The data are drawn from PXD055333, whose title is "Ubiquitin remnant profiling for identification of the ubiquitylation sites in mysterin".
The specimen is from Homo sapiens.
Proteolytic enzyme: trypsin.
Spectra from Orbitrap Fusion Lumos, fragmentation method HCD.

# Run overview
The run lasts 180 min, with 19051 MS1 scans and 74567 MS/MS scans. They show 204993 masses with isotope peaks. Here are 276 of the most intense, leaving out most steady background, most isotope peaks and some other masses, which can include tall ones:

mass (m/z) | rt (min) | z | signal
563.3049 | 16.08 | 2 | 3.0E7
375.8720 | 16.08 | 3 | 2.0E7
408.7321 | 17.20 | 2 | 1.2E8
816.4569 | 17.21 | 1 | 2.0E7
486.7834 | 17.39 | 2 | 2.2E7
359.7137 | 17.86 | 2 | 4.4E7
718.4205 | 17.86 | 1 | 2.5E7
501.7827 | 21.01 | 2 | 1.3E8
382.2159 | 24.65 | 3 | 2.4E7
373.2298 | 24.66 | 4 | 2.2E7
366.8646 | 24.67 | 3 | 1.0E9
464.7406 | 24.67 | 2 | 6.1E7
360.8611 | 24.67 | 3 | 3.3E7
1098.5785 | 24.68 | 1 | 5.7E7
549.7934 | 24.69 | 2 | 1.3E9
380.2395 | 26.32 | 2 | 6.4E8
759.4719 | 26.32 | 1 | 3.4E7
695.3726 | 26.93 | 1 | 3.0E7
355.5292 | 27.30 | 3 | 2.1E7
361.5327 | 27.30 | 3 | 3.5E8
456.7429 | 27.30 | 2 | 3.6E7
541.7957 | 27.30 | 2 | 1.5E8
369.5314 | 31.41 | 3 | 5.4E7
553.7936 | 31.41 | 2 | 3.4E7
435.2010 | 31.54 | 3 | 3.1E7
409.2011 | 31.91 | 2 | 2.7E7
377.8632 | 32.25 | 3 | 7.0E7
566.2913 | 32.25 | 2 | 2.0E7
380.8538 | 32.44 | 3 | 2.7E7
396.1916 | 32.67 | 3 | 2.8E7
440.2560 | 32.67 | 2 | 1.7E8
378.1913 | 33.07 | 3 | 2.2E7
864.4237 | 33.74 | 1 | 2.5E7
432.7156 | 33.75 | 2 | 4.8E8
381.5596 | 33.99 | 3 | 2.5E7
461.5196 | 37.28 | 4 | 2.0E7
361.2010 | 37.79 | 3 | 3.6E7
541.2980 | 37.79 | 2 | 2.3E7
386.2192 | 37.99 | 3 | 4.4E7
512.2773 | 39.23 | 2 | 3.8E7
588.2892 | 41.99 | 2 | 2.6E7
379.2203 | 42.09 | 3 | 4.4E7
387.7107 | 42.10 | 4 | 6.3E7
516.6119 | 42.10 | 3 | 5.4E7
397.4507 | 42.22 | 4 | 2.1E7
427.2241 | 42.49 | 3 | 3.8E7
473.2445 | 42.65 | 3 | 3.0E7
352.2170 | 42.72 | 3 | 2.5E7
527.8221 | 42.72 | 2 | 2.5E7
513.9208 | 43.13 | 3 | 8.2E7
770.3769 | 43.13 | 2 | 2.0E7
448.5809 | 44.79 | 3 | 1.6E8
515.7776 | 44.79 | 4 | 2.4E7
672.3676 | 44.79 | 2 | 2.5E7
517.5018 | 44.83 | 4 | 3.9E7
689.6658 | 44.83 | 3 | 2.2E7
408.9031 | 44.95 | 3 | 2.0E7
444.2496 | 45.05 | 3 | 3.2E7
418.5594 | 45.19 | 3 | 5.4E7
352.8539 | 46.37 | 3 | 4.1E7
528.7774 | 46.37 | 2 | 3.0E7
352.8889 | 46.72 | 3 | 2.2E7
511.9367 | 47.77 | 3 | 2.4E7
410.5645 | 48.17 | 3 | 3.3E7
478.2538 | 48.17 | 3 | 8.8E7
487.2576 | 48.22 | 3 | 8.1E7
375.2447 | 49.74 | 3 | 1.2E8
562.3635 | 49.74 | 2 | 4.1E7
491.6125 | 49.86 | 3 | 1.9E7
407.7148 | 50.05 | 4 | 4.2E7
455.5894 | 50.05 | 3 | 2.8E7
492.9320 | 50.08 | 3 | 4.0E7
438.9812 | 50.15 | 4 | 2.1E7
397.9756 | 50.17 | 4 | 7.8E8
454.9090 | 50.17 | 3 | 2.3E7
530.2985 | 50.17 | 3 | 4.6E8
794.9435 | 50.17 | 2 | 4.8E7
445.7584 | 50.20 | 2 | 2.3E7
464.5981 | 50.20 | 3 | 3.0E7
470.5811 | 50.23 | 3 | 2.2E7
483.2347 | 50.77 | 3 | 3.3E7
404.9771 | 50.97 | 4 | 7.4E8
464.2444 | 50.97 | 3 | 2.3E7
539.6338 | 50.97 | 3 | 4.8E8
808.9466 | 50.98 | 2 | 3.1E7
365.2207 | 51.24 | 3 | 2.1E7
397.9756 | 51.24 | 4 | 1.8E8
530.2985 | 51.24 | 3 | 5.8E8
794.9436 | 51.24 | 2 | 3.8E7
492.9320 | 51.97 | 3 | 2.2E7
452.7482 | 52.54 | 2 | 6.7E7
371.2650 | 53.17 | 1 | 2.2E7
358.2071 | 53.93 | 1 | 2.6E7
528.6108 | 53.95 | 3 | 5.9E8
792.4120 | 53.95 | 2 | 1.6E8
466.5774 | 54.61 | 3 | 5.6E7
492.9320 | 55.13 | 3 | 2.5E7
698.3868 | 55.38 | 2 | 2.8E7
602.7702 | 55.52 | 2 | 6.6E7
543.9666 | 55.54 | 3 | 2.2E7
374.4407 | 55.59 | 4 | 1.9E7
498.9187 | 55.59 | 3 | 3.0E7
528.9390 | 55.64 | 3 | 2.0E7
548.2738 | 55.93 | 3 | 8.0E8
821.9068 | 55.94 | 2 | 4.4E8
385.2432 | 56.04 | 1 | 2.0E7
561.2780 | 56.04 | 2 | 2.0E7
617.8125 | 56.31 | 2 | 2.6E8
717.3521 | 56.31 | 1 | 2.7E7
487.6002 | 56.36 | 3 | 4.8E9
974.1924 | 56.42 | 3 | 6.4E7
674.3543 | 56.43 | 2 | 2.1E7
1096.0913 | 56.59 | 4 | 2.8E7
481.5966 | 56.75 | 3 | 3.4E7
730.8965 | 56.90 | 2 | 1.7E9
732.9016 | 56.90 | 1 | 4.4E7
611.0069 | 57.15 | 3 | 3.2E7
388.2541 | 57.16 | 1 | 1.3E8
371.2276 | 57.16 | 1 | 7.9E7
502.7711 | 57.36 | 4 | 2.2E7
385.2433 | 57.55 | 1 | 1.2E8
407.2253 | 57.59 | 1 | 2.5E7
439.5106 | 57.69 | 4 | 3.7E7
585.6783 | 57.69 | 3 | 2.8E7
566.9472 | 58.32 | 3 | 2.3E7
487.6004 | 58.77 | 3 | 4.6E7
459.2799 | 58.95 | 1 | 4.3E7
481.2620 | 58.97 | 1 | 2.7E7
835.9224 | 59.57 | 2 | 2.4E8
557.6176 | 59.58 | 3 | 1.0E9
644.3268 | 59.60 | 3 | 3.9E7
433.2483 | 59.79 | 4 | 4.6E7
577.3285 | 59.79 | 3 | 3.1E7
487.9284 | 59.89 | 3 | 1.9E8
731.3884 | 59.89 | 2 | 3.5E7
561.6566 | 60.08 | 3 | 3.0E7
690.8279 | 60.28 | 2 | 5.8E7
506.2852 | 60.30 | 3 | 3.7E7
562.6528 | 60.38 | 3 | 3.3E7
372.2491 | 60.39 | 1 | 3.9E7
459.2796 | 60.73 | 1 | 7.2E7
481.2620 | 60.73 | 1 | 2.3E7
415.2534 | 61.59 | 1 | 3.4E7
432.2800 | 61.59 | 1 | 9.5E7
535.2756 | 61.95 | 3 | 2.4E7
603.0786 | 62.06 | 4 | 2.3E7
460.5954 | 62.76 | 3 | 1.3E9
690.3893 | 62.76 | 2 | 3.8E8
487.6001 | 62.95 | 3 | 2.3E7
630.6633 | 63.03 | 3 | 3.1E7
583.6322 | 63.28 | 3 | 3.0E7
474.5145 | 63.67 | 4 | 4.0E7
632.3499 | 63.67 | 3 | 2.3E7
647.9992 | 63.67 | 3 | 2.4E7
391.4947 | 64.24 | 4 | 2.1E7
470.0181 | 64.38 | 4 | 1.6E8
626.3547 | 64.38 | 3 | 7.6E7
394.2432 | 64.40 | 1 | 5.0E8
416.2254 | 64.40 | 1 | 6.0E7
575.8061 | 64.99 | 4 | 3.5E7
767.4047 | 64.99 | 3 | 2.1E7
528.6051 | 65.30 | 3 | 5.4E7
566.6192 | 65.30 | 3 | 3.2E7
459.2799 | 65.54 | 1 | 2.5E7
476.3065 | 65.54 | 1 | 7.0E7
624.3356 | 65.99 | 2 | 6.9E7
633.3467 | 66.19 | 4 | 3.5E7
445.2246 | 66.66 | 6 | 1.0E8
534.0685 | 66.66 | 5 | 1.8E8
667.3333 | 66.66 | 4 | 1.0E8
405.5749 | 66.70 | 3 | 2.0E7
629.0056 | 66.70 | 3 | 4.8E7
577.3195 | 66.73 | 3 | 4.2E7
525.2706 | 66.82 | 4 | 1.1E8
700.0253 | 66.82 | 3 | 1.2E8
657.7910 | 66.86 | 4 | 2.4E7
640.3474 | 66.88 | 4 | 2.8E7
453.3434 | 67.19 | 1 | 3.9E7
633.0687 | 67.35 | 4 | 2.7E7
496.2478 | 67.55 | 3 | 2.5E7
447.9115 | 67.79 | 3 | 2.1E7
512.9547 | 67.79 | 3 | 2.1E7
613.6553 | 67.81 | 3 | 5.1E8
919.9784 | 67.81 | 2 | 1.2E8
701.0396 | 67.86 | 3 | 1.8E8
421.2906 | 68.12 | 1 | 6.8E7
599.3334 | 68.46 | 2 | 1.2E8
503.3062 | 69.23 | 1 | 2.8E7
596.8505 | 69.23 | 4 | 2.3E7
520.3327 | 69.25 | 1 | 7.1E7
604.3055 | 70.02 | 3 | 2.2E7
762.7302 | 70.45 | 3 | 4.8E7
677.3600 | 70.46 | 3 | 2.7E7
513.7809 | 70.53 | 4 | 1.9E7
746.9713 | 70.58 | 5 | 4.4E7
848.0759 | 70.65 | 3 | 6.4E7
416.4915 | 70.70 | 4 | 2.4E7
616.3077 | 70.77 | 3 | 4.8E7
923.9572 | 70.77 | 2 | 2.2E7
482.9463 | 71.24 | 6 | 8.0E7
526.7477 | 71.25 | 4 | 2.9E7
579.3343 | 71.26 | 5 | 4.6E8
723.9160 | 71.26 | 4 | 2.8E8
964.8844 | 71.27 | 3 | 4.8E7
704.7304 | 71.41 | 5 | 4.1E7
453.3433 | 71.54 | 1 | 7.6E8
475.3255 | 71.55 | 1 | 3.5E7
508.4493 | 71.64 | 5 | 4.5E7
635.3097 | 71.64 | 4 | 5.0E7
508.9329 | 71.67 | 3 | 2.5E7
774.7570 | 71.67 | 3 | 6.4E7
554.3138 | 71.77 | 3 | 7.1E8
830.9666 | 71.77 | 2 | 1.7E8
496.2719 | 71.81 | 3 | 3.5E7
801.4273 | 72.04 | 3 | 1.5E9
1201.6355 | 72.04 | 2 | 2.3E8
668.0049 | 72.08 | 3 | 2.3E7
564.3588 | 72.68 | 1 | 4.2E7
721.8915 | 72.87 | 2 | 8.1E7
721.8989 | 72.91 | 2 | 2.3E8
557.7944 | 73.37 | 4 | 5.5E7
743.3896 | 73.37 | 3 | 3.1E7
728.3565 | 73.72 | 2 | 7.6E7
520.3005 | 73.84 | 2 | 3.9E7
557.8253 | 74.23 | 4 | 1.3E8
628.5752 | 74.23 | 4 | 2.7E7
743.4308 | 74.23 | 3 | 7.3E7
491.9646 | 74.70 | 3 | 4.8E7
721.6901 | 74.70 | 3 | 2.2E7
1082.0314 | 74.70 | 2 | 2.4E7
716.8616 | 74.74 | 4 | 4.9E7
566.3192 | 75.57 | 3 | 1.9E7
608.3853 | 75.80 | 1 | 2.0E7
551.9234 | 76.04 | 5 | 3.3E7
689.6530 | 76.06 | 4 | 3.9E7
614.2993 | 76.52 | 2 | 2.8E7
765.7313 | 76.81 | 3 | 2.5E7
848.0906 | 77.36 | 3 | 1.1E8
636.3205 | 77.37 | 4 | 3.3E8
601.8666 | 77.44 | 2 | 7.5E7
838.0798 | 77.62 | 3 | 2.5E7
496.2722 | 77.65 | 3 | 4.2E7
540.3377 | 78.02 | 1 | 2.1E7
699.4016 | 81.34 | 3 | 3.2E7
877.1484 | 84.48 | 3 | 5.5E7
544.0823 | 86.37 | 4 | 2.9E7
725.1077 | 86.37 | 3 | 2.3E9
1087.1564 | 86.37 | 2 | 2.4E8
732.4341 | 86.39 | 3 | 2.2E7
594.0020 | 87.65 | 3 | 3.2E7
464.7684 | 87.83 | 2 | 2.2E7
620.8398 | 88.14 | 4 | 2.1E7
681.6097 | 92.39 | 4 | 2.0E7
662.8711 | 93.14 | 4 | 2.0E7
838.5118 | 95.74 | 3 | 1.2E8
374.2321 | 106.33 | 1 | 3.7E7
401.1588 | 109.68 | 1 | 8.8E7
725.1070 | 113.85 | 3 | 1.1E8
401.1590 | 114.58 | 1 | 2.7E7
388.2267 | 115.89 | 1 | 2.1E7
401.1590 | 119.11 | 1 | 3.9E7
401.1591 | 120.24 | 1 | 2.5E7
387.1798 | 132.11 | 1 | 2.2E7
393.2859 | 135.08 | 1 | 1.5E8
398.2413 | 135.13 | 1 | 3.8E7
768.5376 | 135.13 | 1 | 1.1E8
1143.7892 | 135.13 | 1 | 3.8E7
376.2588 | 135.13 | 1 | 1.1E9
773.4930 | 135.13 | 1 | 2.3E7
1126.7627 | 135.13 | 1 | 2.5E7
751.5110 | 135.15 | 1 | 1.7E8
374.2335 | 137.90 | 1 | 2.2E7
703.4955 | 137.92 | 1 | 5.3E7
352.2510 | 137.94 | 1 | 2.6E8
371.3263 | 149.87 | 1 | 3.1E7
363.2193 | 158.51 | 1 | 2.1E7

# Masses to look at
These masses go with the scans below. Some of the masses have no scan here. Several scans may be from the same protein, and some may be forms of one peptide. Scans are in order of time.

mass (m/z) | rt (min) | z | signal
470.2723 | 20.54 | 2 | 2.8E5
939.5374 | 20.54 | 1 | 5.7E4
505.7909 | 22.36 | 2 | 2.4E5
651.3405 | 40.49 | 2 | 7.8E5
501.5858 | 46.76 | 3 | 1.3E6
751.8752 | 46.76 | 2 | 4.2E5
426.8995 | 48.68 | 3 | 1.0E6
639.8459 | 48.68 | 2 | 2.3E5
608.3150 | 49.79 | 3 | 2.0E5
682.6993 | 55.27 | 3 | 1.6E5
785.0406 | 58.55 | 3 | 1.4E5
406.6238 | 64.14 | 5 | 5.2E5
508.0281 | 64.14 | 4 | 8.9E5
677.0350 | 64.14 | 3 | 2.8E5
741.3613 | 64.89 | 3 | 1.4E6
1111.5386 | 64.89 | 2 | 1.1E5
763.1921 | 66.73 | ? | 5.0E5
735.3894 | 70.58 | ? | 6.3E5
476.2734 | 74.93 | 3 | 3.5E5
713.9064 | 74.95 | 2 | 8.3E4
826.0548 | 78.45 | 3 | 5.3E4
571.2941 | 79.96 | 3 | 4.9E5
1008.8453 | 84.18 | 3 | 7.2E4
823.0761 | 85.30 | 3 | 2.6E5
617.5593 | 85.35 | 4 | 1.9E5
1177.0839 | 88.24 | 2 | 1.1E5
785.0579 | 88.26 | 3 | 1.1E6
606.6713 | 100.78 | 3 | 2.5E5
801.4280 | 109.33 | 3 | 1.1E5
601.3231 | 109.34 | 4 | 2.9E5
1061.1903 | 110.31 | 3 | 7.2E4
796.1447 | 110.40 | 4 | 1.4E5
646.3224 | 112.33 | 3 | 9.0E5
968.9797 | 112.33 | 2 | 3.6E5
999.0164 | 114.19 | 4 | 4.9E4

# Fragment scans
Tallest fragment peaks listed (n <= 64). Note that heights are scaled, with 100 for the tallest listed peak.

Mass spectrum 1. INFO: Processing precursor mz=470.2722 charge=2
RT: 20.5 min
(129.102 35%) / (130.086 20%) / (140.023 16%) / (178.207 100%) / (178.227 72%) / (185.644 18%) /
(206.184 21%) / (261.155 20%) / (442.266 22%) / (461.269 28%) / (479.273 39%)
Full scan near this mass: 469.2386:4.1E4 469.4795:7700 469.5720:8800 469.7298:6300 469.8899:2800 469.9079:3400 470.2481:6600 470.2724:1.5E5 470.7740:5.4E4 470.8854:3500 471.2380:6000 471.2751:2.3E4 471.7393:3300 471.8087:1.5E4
Proposed peptide: K(gg)HVSLNK
ID confidence: high
Protein: DNA-dependent protein kinase catalytic subunit (PRKDC, P78527)
Fragment assignments: 129.102 [y(1)-H2O], 130.086 [y(1)-NH3], 261.155 [y(2)], 461.269 [y(4)], 479.273 [b(3)]

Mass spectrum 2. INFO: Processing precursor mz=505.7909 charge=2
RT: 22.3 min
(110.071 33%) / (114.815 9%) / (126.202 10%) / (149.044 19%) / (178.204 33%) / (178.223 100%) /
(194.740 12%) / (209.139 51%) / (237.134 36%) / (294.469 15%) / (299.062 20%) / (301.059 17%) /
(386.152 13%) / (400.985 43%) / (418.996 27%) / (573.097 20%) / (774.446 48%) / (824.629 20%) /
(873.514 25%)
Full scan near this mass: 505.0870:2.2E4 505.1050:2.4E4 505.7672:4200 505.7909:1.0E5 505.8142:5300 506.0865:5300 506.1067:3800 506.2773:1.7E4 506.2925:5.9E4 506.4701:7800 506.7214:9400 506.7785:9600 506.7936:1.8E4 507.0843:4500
Proposed peptide: HVSLNKAK(gg)
ID confidence: low
Also possible: HVSLNK(gg)AK, low
Protein: DNA-dependent protein kinase catalytic subunit (PRKDC, P78527)
Fragment assignments, taking the likeliest candidate: 110.071 [imm H], 209.139 [a(2)], 237.134 [b(2)], 774.446 [y(6)], 873.514 [y(7)]

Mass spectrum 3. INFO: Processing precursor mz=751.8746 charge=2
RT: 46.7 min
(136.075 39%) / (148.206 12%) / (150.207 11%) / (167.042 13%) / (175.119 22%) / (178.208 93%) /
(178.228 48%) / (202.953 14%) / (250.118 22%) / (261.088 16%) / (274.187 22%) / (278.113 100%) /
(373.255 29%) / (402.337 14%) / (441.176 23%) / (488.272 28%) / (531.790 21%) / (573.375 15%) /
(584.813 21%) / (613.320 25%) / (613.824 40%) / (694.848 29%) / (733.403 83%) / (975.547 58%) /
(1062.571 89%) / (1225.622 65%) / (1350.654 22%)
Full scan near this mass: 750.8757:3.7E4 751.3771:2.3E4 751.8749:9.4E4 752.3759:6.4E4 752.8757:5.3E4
Proposed peptide: YNYSK(gg)C(cam)TVVVR
ID confidence: very high
Protein: DNA-dependent protein kinase catalytic subunit (PRKDC, P78527)
Fragment assignments: 136.075 [imm Y], 175.119 [y(1)], 250.118 [a(2)], 261.088 [b(2)-NH3], 274.187 [y(2)], 278.113 [b(2)], 373.255 [y(3)], 441.176 [b(3)], 488.272 [y(7)²⁺], 531.790 [y(8)²⁺], 573.375 [y(5)], 613.320 [y(9)²⁺], 733.403 [y(6)], 975.547 [y(7)], 1062.571 [y(8)]

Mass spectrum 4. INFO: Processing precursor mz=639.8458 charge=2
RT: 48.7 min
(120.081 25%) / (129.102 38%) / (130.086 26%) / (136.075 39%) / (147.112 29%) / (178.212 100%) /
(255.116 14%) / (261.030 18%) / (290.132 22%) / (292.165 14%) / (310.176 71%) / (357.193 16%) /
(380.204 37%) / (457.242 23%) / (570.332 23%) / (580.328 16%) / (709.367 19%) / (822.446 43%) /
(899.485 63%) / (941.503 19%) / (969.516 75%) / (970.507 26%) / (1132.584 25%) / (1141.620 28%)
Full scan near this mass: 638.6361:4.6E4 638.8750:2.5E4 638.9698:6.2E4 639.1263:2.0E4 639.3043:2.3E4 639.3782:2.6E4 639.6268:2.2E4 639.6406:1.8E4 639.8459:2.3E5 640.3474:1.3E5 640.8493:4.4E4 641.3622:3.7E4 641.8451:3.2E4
Proposed peptide: HK(gg)SIELFYK
ID confidence: very high
Protein: DNA-dependent protein kinase catalytic subunit (PRKDC, P78527)
Fragment assignments: 120.081 [imm F], 129.102 [y(1)-H2O], 130.086 [y(1)-NH3], 136.075 [imm Y], 147.112 [y(1)], 292.165 [y(2)-H2O], 310.176 [y(2)], 380.204 [b(2)], 457.242 [y(3)], 570.332 [y(4)], 580.328 [b(4)], 709.367 [b(5)], 822.446 [b(6)], 899.485 [y(7)], 969.516 [b(7)], 1132.584 [b(8)], 1141.620 [y(8)]

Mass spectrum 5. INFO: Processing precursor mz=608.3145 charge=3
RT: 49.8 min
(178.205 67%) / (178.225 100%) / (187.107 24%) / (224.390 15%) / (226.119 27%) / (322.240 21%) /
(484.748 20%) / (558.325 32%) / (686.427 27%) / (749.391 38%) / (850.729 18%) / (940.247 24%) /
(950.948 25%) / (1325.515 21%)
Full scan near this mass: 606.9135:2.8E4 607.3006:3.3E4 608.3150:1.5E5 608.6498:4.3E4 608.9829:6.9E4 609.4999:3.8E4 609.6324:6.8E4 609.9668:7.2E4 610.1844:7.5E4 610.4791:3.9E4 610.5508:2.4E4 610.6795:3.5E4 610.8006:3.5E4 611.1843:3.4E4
Proposed peptide: (pyro)-QITPQQQEK(gg)SPVNTK
ID confidence: low
Protein: DNA-dependent protein kinase catalytic subunit (PRKDC, P78527), if the peptide is right
Fragment assignments: 558.325 [y(5)], 749.391 [y(12)²⁺]

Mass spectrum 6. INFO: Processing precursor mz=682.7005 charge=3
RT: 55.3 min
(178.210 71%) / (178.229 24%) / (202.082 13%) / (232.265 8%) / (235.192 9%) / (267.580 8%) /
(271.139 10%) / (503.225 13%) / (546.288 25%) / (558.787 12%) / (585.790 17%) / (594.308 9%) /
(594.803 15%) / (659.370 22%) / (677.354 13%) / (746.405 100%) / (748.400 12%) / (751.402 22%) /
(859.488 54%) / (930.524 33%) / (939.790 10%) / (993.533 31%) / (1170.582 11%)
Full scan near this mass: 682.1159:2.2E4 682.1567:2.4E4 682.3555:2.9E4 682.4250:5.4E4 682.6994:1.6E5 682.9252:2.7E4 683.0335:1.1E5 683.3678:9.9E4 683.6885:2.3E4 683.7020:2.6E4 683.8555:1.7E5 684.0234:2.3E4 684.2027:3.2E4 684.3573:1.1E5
Proposed peptide: K(gg)TKNLSSNEAISLEEIR
ID confidence: low
Also possible: KTK(gg)NLSSNEAISLEEIR, very low
Protein: DNA-dependent protein kinase catalytic subunit (PRKDC, P78527)
Fragment assignments, taking the likeliest candidate: 202.082 [int(SN)], 546.288 [y(4)], 558.787 [b(9)²⁺], 585.790 [b(10)-NH3²⁺], 594.308 [b(10)²⁺], 659.370 [y(5)], 746.405 [y(6)], 859.488 [y(7)], 930.524 [y(8)], 1170.582 [b(10)-NH3]

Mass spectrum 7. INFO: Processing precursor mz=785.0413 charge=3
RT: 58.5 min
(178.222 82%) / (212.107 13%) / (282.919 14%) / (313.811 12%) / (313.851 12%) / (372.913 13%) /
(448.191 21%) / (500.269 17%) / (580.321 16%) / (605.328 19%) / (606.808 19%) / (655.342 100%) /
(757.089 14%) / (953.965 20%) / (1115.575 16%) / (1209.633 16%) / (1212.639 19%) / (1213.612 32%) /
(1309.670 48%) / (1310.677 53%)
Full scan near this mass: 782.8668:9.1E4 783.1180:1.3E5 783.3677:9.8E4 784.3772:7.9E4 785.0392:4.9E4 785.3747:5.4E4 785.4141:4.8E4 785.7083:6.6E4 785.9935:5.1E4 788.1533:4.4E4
Proposed peptide: ATQM(ox)PEGGQGAPPMYQLYK(gg)R
ID confidence: high
Protein: DNA-dependent protein kinase catalytic subunit (PRKDC, P78527)
Fragment assignments: 448.191 [b(4)], 580.321 [y(3)], 606.808 [y(8)²⁺], 655.342 [y(9)²⁺], 1115.575 [y(7)], 1212.639 [y(8)], 1309.670 [y(9)], 1310.677 [y(9)+i]

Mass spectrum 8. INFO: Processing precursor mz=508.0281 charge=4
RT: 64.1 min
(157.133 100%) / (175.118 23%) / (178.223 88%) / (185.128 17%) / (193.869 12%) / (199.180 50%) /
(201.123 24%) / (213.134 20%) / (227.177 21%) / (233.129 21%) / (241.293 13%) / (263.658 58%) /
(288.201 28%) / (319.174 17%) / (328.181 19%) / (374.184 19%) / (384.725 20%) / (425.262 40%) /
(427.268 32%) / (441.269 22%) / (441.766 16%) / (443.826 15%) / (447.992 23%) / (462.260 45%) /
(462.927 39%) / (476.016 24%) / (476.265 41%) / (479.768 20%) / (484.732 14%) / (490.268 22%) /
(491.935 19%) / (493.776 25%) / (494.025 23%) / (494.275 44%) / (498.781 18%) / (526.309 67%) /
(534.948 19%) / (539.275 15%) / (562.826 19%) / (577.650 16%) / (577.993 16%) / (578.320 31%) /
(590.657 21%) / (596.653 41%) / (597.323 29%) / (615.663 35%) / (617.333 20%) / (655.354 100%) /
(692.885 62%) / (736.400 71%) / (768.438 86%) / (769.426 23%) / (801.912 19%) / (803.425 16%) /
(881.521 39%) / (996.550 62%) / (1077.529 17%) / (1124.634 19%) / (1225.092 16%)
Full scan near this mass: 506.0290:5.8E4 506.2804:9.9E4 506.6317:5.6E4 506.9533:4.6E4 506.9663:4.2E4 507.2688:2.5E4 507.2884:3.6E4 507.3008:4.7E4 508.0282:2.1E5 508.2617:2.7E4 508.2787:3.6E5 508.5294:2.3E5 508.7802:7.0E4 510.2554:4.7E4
Proposed peptide: ALK(gg)MSPYKDILETHLR
ID confidence: very high
Protein: DNA-dependent protein kinase catalytic subunit (PRKDC, P78527)
Fragment assignments: 157.133 [a(2)], 175.118 [y(1)], 185.128 [b(2)], 199.180 [int(IL-CO)], 213.134 [y(3)²⁺], 227.177 [int(IL)], 263.658 [y(4)²⁺], 288.201 [y(2)], 319.174 [y(5)-H2O²⁺], 328.181 [y(5)²⁺], 374.184 [int(K(gg)M)], 384.725 [y(6)²⁺], 425.262 [y(3)], 427.268 [b(3)], 441.269 [y(7)²⁺], 462.260 [y(11)³⁺], 490.268 [y(8)-NH3²⁺], 498.781 [y(8)²⁺], 526.309 [y(4)], 534.948 [y(13)³⁺], 562.826 [y(9)²⁺], 615.663 [y(14)³⁺], 617.333 [int(PYKDI)], 655.354 [y(5)], 692.885 [y(11)²⁺], 736.400 [y(12)²⁺], 768.438 [y(6)], 801.912 [y(13)²⁺], 881.521 [y(7)], 996.550 [y(8)], 1124.634 [y(9)]

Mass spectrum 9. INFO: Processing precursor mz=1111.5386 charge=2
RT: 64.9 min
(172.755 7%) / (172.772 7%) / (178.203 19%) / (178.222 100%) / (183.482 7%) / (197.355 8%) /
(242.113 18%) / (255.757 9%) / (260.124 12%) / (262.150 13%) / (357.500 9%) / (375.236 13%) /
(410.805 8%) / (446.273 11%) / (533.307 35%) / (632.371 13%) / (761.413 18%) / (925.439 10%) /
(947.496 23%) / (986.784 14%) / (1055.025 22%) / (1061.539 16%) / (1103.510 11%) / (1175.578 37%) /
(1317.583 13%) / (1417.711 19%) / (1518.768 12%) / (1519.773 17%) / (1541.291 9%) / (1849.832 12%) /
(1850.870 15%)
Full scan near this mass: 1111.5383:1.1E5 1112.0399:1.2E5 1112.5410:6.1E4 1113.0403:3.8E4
Proposed peptide: TSALSDETK(gg)NNWEVSALSR
ID confidence: very high
Protein: DNA-dependent protein kinase catalytic subunit (PRKDC, P78527)
Fragment assignments: 242.113 [b(3)-H2O], 260.124 [b(3)], 262.150 [y(2)], 375.236 [y(3)], 446.273 [y(4)], 533.307 [y(5)], 632.371 [y(6)], 761.413 [y(7)], 925.439 [y(15)²⁺], 947.496 [y(8)], 1061.539 [y(9)], 1175.578 [y(10)], 1417.711 [y(11)], 1518.768 [y(12)], 1519.773 [y(12)+i]

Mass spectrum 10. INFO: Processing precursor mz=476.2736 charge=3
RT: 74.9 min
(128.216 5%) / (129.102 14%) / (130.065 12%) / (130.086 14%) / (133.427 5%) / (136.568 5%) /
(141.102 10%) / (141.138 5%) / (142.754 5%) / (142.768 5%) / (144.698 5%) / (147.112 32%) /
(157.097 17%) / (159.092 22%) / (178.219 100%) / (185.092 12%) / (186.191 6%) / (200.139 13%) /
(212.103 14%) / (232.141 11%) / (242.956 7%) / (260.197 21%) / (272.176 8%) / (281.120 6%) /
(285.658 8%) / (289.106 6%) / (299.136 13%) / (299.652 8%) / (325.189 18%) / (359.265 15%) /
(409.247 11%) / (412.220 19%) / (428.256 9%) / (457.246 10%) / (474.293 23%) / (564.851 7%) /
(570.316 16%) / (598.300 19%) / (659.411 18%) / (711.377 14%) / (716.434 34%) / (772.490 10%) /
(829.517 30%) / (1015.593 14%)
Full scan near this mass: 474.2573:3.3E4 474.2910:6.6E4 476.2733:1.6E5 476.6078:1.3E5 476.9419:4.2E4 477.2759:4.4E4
Proposed peptide: SPNLWLK(gg)DVLK
ID confidence: very high
Protein: DNA-dependent protein kinase catalytic subunit (PRKDC, P78527)
Fragment assignments: 129.102 [y(1)-H2O], 130.086 [y(1)-NH3], 147.112 [y(1)], 157.097 [a(2)], 159.092 [imm W], 185.092 [b(2)], 212.103 [int(PN)], 260.197 [y(2)], 281.120 [b(3)-H2O], 299.136 [b(3)], 325.189 [int(PNL)], 359.265 [y(3)], 412.220 [b(4)], 474.293 [y(4)], 564.851 [y(8)²⁺], 598.300 [b(5)], 711.377 [b(6)], 716.434 [y(5)], 829.517 [y(6)], 1015.593 [y(7)]

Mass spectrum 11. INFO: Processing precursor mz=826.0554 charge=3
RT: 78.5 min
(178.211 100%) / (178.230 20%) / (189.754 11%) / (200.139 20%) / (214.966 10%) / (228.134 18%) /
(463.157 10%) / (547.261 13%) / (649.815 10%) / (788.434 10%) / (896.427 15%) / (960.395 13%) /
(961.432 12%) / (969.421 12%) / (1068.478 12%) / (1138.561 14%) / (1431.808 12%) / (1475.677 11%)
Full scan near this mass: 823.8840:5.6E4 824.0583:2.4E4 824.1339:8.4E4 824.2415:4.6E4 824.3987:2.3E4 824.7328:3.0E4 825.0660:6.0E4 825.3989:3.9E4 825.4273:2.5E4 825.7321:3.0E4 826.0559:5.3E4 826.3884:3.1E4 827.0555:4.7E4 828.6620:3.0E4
Proposed peptide: NLLTVTSSDEMM(ox)K(gg)SYVAWDR
ID confidence: low
Also possible: NLLTVTSSDEM(ox)MK(gg)SYVAWDR, low
Protein: DNA-dependent protein kinase catalytic subunit (PRKDC, P78527)
Fragment assignments, taking the likeliest candidate: 200.139 [a(2)], 228.134 [b(2)], 547.261 [y(4)], 896.427 [y(7)], 1068.478 [y(17)²⁺], 1138.561 [y(8)]

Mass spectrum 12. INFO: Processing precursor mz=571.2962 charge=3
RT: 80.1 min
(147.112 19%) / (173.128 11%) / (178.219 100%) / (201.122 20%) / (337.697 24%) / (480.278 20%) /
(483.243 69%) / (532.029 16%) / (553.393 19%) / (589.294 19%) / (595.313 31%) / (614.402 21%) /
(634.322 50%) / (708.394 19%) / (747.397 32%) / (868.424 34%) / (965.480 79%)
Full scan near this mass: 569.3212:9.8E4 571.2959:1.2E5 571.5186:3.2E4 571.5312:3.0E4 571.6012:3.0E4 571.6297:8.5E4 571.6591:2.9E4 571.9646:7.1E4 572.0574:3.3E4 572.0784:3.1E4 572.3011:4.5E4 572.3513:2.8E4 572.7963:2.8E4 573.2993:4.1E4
Proposed peptide: YK(gg)DILPC(cam)LDGYLK
ID confidence: very high
Protein: DNA-dependent protein kinase catalytic subunit (PRKDC, P78527)
Fragment assignments: 147.112 [y(1)], 480.278 [y(4)], 483.243 [y(8)²⁺], 595.313 [y(5)], 634.322 [b(4)], 708.394 [y(6)], 747.397 [b(5)], 868.424 [y(7)], 965.480 [y(8)]

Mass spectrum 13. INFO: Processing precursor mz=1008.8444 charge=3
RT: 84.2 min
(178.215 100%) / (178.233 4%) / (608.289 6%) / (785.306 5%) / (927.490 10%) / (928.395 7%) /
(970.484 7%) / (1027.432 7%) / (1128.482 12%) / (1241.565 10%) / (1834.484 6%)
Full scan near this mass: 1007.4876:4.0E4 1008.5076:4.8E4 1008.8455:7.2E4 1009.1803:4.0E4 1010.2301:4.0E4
Proposed peptide: VVQM(ox)LGSLGGQINK(gg)NLLTVTSSDEMMK at M+1
ID confidence: low
Protein: DNA-dependent protein kinase catalytic subunit (PRKDC, P78527), if the peptide is right
Fragment assignments: 1027.432 [y(9)], 1128.482 [y(10)], 1241.565 [y(11)]

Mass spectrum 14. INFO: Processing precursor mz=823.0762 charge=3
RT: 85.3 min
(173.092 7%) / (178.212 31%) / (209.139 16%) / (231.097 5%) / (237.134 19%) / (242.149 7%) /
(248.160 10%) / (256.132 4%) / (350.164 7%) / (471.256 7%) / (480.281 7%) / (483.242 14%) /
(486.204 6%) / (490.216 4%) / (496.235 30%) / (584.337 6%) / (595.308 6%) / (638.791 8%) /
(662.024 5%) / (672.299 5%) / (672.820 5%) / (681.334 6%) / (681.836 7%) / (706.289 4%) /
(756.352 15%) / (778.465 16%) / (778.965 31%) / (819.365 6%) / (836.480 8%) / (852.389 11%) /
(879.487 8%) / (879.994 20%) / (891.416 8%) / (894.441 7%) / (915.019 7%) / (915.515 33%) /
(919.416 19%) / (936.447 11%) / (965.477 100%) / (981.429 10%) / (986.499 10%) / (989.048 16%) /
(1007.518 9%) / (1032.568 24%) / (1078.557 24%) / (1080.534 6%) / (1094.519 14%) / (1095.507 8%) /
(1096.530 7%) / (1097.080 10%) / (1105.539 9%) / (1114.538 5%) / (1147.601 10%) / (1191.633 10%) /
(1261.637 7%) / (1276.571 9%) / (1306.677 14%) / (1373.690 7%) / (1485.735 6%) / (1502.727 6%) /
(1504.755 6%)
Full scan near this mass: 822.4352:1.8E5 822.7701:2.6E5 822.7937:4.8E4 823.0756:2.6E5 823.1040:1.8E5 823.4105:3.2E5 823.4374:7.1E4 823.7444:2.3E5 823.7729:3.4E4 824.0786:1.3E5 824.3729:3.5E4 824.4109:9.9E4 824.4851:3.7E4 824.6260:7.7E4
Relative to scan 12, this peptide measures about 755.34 Da heavier. Recurring here: that scan's y(4), y(5), y(8) and y(8)²⁺. Moved by the same mass: scan 12's b(5) to 1502.727 (b(11) here).
Proposed peptide: HVMQPYYK(gg)DILPC(cam)LDGYLK
ID confidence: very high
Protein: DNA-dependent protein kinase catalytic subunit (PRKDC, P78527)
Fragment assignments: 209.139 [a(2)], 237.134 [b(2)], 350.164 [b(3)-H2O], 471.256 [int(K(gg)DI)], 480.281 [y(4)], 483.242 [y(8)²⁺], 486.204 [int(PC(cam)LD)], 496.235 [b(4)], 584.337 [int(K(gg)DIL)], 595.308 [y(5)], 638.791 [b(9)²⁺], 706.289 [int(PC(cam)LDGY)], 756.352 [b(6)], 891.416 [a(7)], 894.441 [int(PYYK(gg)DI)], 919.416 [b(7)], 965.477 [y(8)], 986.499 [y(15)²⁺], 1078.557 [y(9)], 1095.507 [b(17)-H2O²⁺], 1191.633 [y(10)], 1276.571 [b(9)], 1306.677 [y(11)], 1485.735 [b(11)-NH3], 1502.727 [b(11)]

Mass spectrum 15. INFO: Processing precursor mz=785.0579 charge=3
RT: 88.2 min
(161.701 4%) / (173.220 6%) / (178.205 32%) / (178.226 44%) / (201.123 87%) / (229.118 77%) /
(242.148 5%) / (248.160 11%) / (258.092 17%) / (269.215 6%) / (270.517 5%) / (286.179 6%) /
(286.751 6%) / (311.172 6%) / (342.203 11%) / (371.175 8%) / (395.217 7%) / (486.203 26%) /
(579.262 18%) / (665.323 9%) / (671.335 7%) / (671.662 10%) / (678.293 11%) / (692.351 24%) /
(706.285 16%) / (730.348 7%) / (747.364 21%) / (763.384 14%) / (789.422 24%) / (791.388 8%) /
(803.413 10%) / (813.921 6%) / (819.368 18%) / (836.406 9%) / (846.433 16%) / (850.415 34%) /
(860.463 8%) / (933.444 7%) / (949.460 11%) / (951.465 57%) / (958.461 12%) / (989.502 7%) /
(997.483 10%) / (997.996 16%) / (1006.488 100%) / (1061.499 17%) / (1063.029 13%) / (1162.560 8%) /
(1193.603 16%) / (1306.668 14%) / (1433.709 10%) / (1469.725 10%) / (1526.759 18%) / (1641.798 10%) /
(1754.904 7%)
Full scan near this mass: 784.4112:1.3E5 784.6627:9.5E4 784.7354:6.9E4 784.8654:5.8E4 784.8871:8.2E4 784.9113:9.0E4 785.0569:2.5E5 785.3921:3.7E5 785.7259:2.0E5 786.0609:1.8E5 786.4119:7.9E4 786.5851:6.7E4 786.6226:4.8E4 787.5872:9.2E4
Proposed peptide: DILPC(cam)LDGYLK(gg)TSALSDETK
ID confidence: very high
Protein: DNA-dependent protein kinase catalytic subunit (PRKDC, P78527)
Fragment assignments: 201.123 [a(2)], 229.118 [b(2)], 248.160 [y(2)], 258.092 [int(PC(cam))], 342.203 [b(3)], 371.175 [int(LPC(cam))], 486.203 [int(PC(cam)LD)], 579.262 [y(5)], 692.351 [y(6)], 706.285 [int(PC(cam)LDGY)], 763.384 [y(7)], 850.415 [y(8)], 933.444 [y(9)-H2O], 951.465 [y(9)], 997.483 [y(17)-H2O²⁺], 1006.488 [y(17)²⁺], 1063.029 [y(18)²⁺], 1193.603 [y(10)], 1526.759 [y(13)], 1641.798 [y(14)]

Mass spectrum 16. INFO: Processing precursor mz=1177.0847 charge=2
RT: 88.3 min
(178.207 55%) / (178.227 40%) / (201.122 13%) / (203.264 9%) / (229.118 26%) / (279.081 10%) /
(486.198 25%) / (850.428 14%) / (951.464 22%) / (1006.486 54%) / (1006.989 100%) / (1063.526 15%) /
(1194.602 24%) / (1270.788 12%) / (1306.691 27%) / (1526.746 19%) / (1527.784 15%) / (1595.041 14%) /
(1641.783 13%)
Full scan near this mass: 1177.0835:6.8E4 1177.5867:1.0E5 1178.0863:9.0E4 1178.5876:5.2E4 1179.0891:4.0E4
Same neutral mass as scan 15, at another charge and at about the same time. Recurring here: scan 15's b(2), y(8), y(9), y(13), y(14) and y(17)²⁺.
Proposed peptide: DILPC(cam)LDGYLK(gg)TSALSDETK
ID confidence: high
Protein: DNA-dependent protein kinase catalytic subunit (PRKDC, P78527)
Fragment assignments: 201.122 [a(2)], 229.118 [b(2)], 486.198 [int(PC(cam)LD)], 850.428 [y(8)], 951.464 [y(9)], 1006.486 [y(17)²⁺], 1006.989 [y(17)²⁺+i], 1306.691 [y(11)], 1526.746 [y(13)], 1641.783 [y(14)]

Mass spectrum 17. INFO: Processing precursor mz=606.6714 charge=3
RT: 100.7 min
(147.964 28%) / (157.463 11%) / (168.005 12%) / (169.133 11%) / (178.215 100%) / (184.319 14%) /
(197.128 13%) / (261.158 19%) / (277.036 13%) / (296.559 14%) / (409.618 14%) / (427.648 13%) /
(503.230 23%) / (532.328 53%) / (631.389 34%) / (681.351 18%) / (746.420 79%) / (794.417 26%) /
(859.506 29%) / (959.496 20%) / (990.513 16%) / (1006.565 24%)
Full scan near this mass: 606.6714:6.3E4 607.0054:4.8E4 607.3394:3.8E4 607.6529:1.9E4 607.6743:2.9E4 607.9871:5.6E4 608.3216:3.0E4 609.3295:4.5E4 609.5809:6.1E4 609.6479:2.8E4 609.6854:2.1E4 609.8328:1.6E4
Proposed peptide: EMK(gg)PVIFLDVFLPR
ID confidence: high
Protein: DNA-dependent protein kinase catalytic subunit (PRKDC, P78527)
Fragment assignments: 169.133 [int(PV-CO)], 197.128 [int(PV)], 261.158 [int(IF)], 503.230 [b(3)], 532.328 [y(4)], 631.389 [y(5)], 681.351 [b(5)-H2O], 746.420 [y(6)], 794.417 [b(6)-H2O], 859.506 [y(7)], 959.496 [b(7)], 1006.565 [y(8)]

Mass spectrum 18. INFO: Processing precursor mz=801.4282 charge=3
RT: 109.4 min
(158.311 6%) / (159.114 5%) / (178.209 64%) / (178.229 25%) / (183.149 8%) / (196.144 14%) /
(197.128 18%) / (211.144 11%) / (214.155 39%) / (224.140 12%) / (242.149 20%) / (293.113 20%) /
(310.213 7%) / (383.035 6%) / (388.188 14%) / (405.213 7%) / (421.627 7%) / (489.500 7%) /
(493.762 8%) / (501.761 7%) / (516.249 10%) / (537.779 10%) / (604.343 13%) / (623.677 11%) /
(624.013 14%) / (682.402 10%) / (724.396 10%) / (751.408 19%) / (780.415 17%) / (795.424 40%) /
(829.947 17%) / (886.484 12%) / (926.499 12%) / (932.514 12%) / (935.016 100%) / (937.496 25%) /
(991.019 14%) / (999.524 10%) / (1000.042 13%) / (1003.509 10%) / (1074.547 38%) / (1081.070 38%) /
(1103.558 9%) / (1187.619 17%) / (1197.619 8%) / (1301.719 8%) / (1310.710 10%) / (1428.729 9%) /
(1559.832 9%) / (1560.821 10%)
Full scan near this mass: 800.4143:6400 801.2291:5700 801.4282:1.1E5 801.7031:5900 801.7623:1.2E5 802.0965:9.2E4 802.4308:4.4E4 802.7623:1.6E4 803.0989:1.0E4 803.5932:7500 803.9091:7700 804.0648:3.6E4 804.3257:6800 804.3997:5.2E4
Proposed peptide: QLYEPLVMQLIHWFTNNKK
ID confidence: very high
Protein: DNA-dependent protein kinase catalytic subunit (PRKDC, P78527)
Fragment assignments: 183.149 [int(PL-CO)], 211.144 [int(PL)], 214.155 [a(2)], 224.140 [b(2)-H2O], 242.149 [b(2)], 293.113 [int(YE)], 310.213 [int(PLV)], 388.188 [b(3)-NH3], 405.213 [b(3)], 516.249 [b(4)-H2O], 537.779 [y(8)²⁺], 604.343 [y(5)], 682.402 [int(PLVMQL)], 724.396 [b(12)-H2O²⁺], 751.408 [y(6)], 780.415 [y(12)²⁺], 795.424 [p-H2O³⁺], 829.947 [y(13)²⁺], 886.484 [y(14)²⁺], 926.499 [y(15)-NH3²⁺], 935.016 [y(15)²⁺], 937.496 [y(7)], 991.019 [y(16)-NH3²⁺], 999.524 [y(16)²⁺], 1074.547 [y(8)], 1081.070 [y(17)²⁺], 1187.619 [y(9)], 1197.619 [b(10)-H2O], 1310.710 [b(11)-H2O], 1559.832 [y(12)]

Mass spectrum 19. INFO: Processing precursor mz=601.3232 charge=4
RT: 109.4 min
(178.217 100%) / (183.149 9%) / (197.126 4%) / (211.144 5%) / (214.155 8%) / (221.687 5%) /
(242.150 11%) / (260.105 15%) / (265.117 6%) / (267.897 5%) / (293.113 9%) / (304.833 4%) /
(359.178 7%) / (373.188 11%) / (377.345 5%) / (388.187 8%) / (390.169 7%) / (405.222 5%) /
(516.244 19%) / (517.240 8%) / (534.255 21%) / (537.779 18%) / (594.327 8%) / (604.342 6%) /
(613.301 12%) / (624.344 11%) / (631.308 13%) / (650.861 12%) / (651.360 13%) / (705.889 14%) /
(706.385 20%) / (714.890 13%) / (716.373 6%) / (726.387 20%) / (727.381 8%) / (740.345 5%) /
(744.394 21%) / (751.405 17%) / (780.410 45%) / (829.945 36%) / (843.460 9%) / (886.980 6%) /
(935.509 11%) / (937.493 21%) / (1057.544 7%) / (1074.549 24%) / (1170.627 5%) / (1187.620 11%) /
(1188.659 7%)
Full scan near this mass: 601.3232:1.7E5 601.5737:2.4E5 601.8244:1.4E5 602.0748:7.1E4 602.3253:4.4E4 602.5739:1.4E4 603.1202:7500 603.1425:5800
Same neutral mass as scan 18, in a different charge state and at about the same time. Recurring here: that scan's y(5), y(6), y(7), y(8), y(8)²⁺, y(9), y(12)²⁺ and y(13)²⁺.
Proposed peptide: QLYEPLVMQLIHWFTNNKK
ID confidence: very high
Protein: DNA-dependent protein kinase catalytic subunit (PRKDC, P78527)
Fragment assignments: 183.149 [int(PL-CO)], 211.144 [int(PL)], 214.155 [a(2)], 242.150 [b(2)], 260.105 [int(MQ)], 265.117 [int(YE-CO)], 293.113 [int(YE)], 373.188 [int(MQL)], 388.187 [b(3)-NH3], 516.244 [b(4)-H2O], 534.255 [b(4)], 537.779 [y(8)²⁺], 604.342 [y(5)], 613.301 [b(5)-H2O], 631.308 [b(5)], 650.861 [y(10)²⁺], 651.360 [y(10)²⁺+i], 705.889 [y(11)-H2O²⁺], 706.385 [y(11)-H2O²⁺+i], 714.890 [y(11)²⁺], 726.387 [b(6)-H2O], 744.394 [b(6)], 751.405 [y(6)], 780.410 [y(12)²⁺], 829.945 [y(13)²⁺], 843.460 [b(7)], 937.493 [y(7)], 1074.549 [y(8)], 1187.620 [y(9)]

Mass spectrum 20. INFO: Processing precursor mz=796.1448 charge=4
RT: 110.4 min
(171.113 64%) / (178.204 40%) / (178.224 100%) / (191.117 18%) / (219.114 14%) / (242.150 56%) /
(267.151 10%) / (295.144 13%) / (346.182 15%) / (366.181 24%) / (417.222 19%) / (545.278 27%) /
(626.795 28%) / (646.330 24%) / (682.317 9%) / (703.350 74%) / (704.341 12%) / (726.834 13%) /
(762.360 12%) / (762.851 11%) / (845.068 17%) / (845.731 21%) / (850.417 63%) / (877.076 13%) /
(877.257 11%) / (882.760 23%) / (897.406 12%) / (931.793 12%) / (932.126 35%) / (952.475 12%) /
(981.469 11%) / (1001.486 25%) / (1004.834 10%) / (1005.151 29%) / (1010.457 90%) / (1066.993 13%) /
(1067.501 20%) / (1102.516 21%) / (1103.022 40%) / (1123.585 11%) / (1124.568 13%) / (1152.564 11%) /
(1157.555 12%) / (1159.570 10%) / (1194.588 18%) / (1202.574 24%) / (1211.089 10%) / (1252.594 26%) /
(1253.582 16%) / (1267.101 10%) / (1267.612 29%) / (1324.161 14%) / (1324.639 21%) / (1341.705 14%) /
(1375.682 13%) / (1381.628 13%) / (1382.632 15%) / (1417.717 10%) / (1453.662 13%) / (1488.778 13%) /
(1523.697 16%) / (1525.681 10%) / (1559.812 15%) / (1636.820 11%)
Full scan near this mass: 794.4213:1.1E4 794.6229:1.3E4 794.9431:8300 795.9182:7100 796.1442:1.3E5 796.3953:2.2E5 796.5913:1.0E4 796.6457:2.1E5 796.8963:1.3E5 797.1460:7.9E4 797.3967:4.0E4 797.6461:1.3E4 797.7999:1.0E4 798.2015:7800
Proposed peptide: AVAFFLESIAMHDIIAAEK(gg)C(cam)FGTGAAGNR
ID confidence: very high
Protein: DNA-dependent protein kinase catalytic subunit (PRKDC, P78527)
Fragment assignments: 171.113 [b(2)], 191.117 [int(AF-CO)], 219.114 [int(AF)], 242.150 [b(3)], 267.151 [int(FF-CO)], 295.144 [int(FF)], 346.182 [y(3)], 366.181 [int(AFF)], 417.222 [y(4)], 545.278 [y(6)], 626.795 [y(11)²⁺], 646.330 [y(7)], 682.317 [y(12)-H2O²⁺], 703.350 [y(8)], 726.834 [y(13)²⁺], 762.360 [y(14)²⁺], 845.068 [y(23)³⁺], 850.417 [y(9)], 882.760 [y(24)³⁺], 931.793 [y(25)³⁺], 932.126 [y(25)³⁺+i], 1001.486 [y(18)²⁺], 1010.457 [y(10)], 1066.993 [y(19)²⁺], 1067.501 [y(19)²⁺+i], 1102.516 [y(20)²⁺], 1103.022 [y(20)²⁺+i], 1157.555 [b(20)-H2O²⁺], 1202.574 [y(22)²⁺], 1252.594 [y(11)], 1267.101 [y(23)²⁺], 1267.612 [y(23)²⁺+i], 1381.628 [y(12)], 1382.632 [y(12)+i], 1523.697 [y(14)]

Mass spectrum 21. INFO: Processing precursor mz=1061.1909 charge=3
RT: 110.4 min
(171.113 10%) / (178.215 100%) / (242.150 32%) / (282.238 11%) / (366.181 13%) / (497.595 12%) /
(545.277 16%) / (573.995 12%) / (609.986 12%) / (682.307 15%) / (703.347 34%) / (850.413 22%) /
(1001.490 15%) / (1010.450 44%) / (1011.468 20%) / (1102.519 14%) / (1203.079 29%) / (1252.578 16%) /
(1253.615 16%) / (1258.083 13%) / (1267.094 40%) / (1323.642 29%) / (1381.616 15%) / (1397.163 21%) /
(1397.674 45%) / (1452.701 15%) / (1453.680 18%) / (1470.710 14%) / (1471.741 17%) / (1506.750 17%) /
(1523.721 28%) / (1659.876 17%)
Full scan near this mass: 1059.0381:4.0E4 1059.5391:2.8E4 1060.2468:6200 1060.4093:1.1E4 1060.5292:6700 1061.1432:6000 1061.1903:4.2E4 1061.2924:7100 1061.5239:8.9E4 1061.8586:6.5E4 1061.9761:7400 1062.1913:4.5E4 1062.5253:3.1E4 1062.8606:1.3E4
Same neutral mass as scan 20, in a different charge state and at about the same time. Shared peaks include that scan's y(9), y(10), y(11), y(12), y(14), y(18)²⁺, y(20)²⁺ and y(23)²⁺.
Proposed peptide: AVAFFLESIAMHDIIAAEK(gg)C(cam)FGTGAAGNR
ID confidence: very high
Protein: DNA-dependent protein kinase catalytic subunit (PRKDC, P78527)
Fragment assignments: 171.113 [b(2)], 242.150 [b(3)], 366.181 [int(AFF)], 545.277 [y(6)], 682.307 [y(12)-H2O²⁺], 703.347 [y(8)], 850.413 [y(9)], 1001.490 [y(18)²⁺], 1010.450 [y(10)], 1102.519 [y(20)²⁺], 1252.578 [y(11)], 1258.083 [y(23)-H2O²⁺], 1267.094 [y(23)²⁺], 1323.642 [y(24)²⁺], 1381.616 [y(12)], 1397.163 [y(25)²⁺], 1397.674 [y(25)²⁺+i], 1470.710 [y(26)²⁺], 1523.721 [y(14)]

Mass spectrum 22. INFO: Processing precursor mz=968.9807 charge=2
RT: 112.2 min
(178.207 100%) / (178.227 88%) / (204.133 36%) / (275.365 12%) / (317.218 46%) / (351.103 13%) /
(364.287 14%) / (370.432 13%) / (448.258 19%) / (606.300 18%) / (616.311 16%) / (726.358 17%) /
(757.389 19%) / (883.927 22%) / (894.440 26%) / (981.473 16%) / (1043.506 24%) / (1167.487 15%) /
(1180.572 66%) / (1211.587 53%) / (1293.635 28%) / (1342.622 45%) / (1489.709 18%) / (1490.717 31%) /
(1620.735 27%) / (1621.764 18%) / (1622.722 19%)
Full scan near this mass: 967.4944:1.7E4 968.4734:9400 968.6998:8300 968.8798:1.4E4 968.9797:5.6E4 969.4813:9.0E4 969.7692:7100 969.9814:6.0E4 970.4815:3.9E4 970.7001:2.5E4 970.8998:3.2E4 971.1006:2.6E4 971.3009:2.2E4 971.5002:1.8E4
Proposed peptide: VAAC(cam)ELLHSMVMFMLGK
ID confidence: very high
Protein: DNA-dependent protein kinase catalytic subunit (PRKDC, P78527)
Fragment assignments: 204.133 [y(2)], 317.218 [y(3)], 448.258 [y(4)], 606.300 [b(11)²⁺], 726.358 [y(6)], 757.389 [b(7)], 883.927 [y(15)²⁺], 894.440 [b(8)], 981.473 [b(9)], 1043.506 [y(9)], 1180.572 [y(10)], 1211.587 [b(11)], 1293.635 [y(11)], 1342.622 [b(12)], 1489.709 [b(13)], 1490.717 [b(13)+i], 1620.735 [b(14)]

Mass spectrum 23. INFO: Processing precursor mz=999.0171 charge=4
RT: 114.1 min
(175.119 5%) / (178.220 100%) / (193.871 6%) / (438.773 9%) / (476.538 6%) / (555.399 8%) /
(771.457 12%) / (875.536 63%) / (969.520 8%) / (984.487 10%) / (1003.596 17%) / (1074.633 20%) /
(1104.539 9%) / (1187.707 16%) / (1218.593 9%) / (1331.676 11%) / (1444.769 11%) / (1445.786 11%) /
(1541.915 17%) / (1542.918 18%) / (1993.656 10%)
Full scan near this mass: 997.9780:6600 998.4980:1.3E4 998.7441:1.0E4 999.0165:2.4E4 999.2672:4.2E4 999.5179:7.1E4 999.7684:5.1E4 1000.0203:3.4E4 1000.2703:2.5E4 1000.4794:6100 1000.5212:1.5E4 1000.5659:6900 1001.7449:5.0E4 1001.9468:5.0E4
Proposed peptide: DVLK(gg)EEGVSFLINTFEGGGC(cam)GQPSGILAQPTLLYLR
ID confidence: high
Protein: DNA-dependent protein kinase catalytic subunit (PRKDC, P78527)
Fragment assignments: 175.119 [y(1)], 771.457 [y(14)²⁺], 875.536 [y(7)], 984.487 [b(8)], 1003.596 [y(8)], 1074.633 [y(9)], 1187.707 [y(10)], 1218.593 [b(10)], 1331.676 [b(11)], 1444.769 [b(12)], 1541.915 [y(14)], 1542.918 [y(14)+i]

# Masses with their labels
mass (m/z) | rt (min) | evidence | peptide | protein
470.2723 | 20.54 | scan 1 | K(gg)HVSLNK | PRKDC
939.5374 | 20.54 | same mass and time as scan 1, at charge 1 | K(gg)HVSLNK | PRKDC
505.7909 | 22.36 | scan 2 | HVSLNKAK(gg) (site uncertain) | PRKDC
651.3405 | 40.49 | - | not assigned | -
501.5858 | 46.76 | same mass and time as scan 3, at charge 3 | YNYSK(gg)C(cam)TVVVR | PRKDC
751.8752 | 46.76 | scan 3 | YNYSK(gg)C(cam)TVVVR | PRKDC
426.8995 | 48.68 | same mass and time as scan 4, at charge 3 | HK(gg)SIELFYK | PRKDC
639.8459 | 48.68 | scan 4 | HK(gg)SIELFYK | PRKDC
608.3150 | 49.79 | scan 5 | (pyro)-QITPQQQEK(gg)SPVNTK (uncertain) | PRKDC, if the peptide is right
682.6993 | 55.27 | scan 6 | K(gg)TKNLSSNEAISLEEIR (site uncertain) | PRKDC
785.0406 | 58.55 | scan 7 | ATQM(ox)PEGGQGAPPMYQLYK(gg)R | PRKDC
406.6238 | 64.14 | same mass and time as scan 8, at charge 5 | ALK(gg)MSPYKDILETHLR | PRKDC
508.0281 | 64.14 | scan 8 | ALK(gg)MSPYKDILETHLR | PRKDC
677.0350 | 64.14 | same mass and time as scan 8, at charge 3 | ALK(gg)MSPYKDILETHLR | PRKDC
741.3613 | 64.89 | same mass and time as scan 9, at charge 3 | TSALSDETK(gg)NNWEVSALSR | PRKDC
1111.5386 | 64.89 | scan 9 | TSALSDETK(gg)NNWEVSALSR | PRKDC
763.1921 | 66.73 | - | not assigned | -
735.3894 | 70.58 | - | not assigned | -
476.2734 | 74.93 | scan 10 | SPNLWLK(gg)DVLK | PRKDC
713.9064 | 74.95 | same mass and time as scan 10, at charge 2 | SPNLWLK(gg)DVLK | PRKDC
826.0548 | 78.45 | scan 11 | NLLTVTSSDEMM(ox)K(gg)SYVAWDR (site uncertain) | PRKDC
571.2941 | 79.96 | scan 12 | YK(gg)DILPC(cam)LDGYLK | PRKDC
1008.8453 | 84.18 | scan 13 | VVQM(ox)LGSLGGQINK(gg)NLLTVTSSDEMMK at M+1 (uncertain) | PRKDC, if the peptide is right
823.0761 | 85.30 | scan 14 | HVMQPYYK(gg)DILPC(cam)LDGYLK | PRKDC
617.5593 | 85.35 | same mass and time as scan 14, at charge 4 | HVMQPYYK(gg)DILPC(cam)LDGYLK | PRKDC
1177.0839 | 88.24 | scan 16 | DILPC(cam)LDGYLK(gg)TSALSDETK | PRKDC
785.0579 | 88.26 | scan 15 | DILPC(cam)LDGYLK(gg)TSALSDETK | PRKDC
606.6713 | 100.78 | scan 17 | EMK(gg)PVIFLDVFLPR | PRKDC
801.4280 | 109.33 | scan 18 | QLYEPLVMQLIHWFTNNKK | PRKDC
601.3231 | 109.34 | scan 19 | QLYEPLVMQLIHWFTNNKK | PRKDC
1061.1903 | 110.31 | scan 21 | AVAFFLESIAMHDIIAAEK(gg)C(cam)FGTGAAGNR | PRKDC
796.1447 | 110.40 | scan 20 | AVAFFLESIAMHDIIAAEK(gg)C(cam)FGTGAAGNR | PRKDC
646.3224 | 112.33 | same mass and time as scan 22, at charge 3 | VAAC(cam)ELLHSMVMFMLGK | PRKDC
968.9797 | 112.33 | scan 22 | VAAC(cam)ELLHSMVMFMLGK | PRKDC
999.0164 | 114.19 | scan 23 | DVLK(gg)EEGVSFLINTFEGGGC(cam)GQPSGILAQPTLLYLR | PRKDC

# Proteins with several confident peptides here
- Scans 1, 2, 3, 4, 6, 7, 8, 9, 10, 11, 12, 14, 15, 16, 17, 18, 19, 20, 21, 22 and 23: 18 peptides of DNA-dependent protein kinase catalytic subunit (PRKDC, P78527). These scans cover residues 783-820, 836-852, 869-888, 900-913, 928-964, 982-1000, 1141-1149, 1185-1193, 1203-1245, 1293-1321, 1330-1340 and 1405-1420 of its 4128 residues. Scans 5 and 13 may belong here too.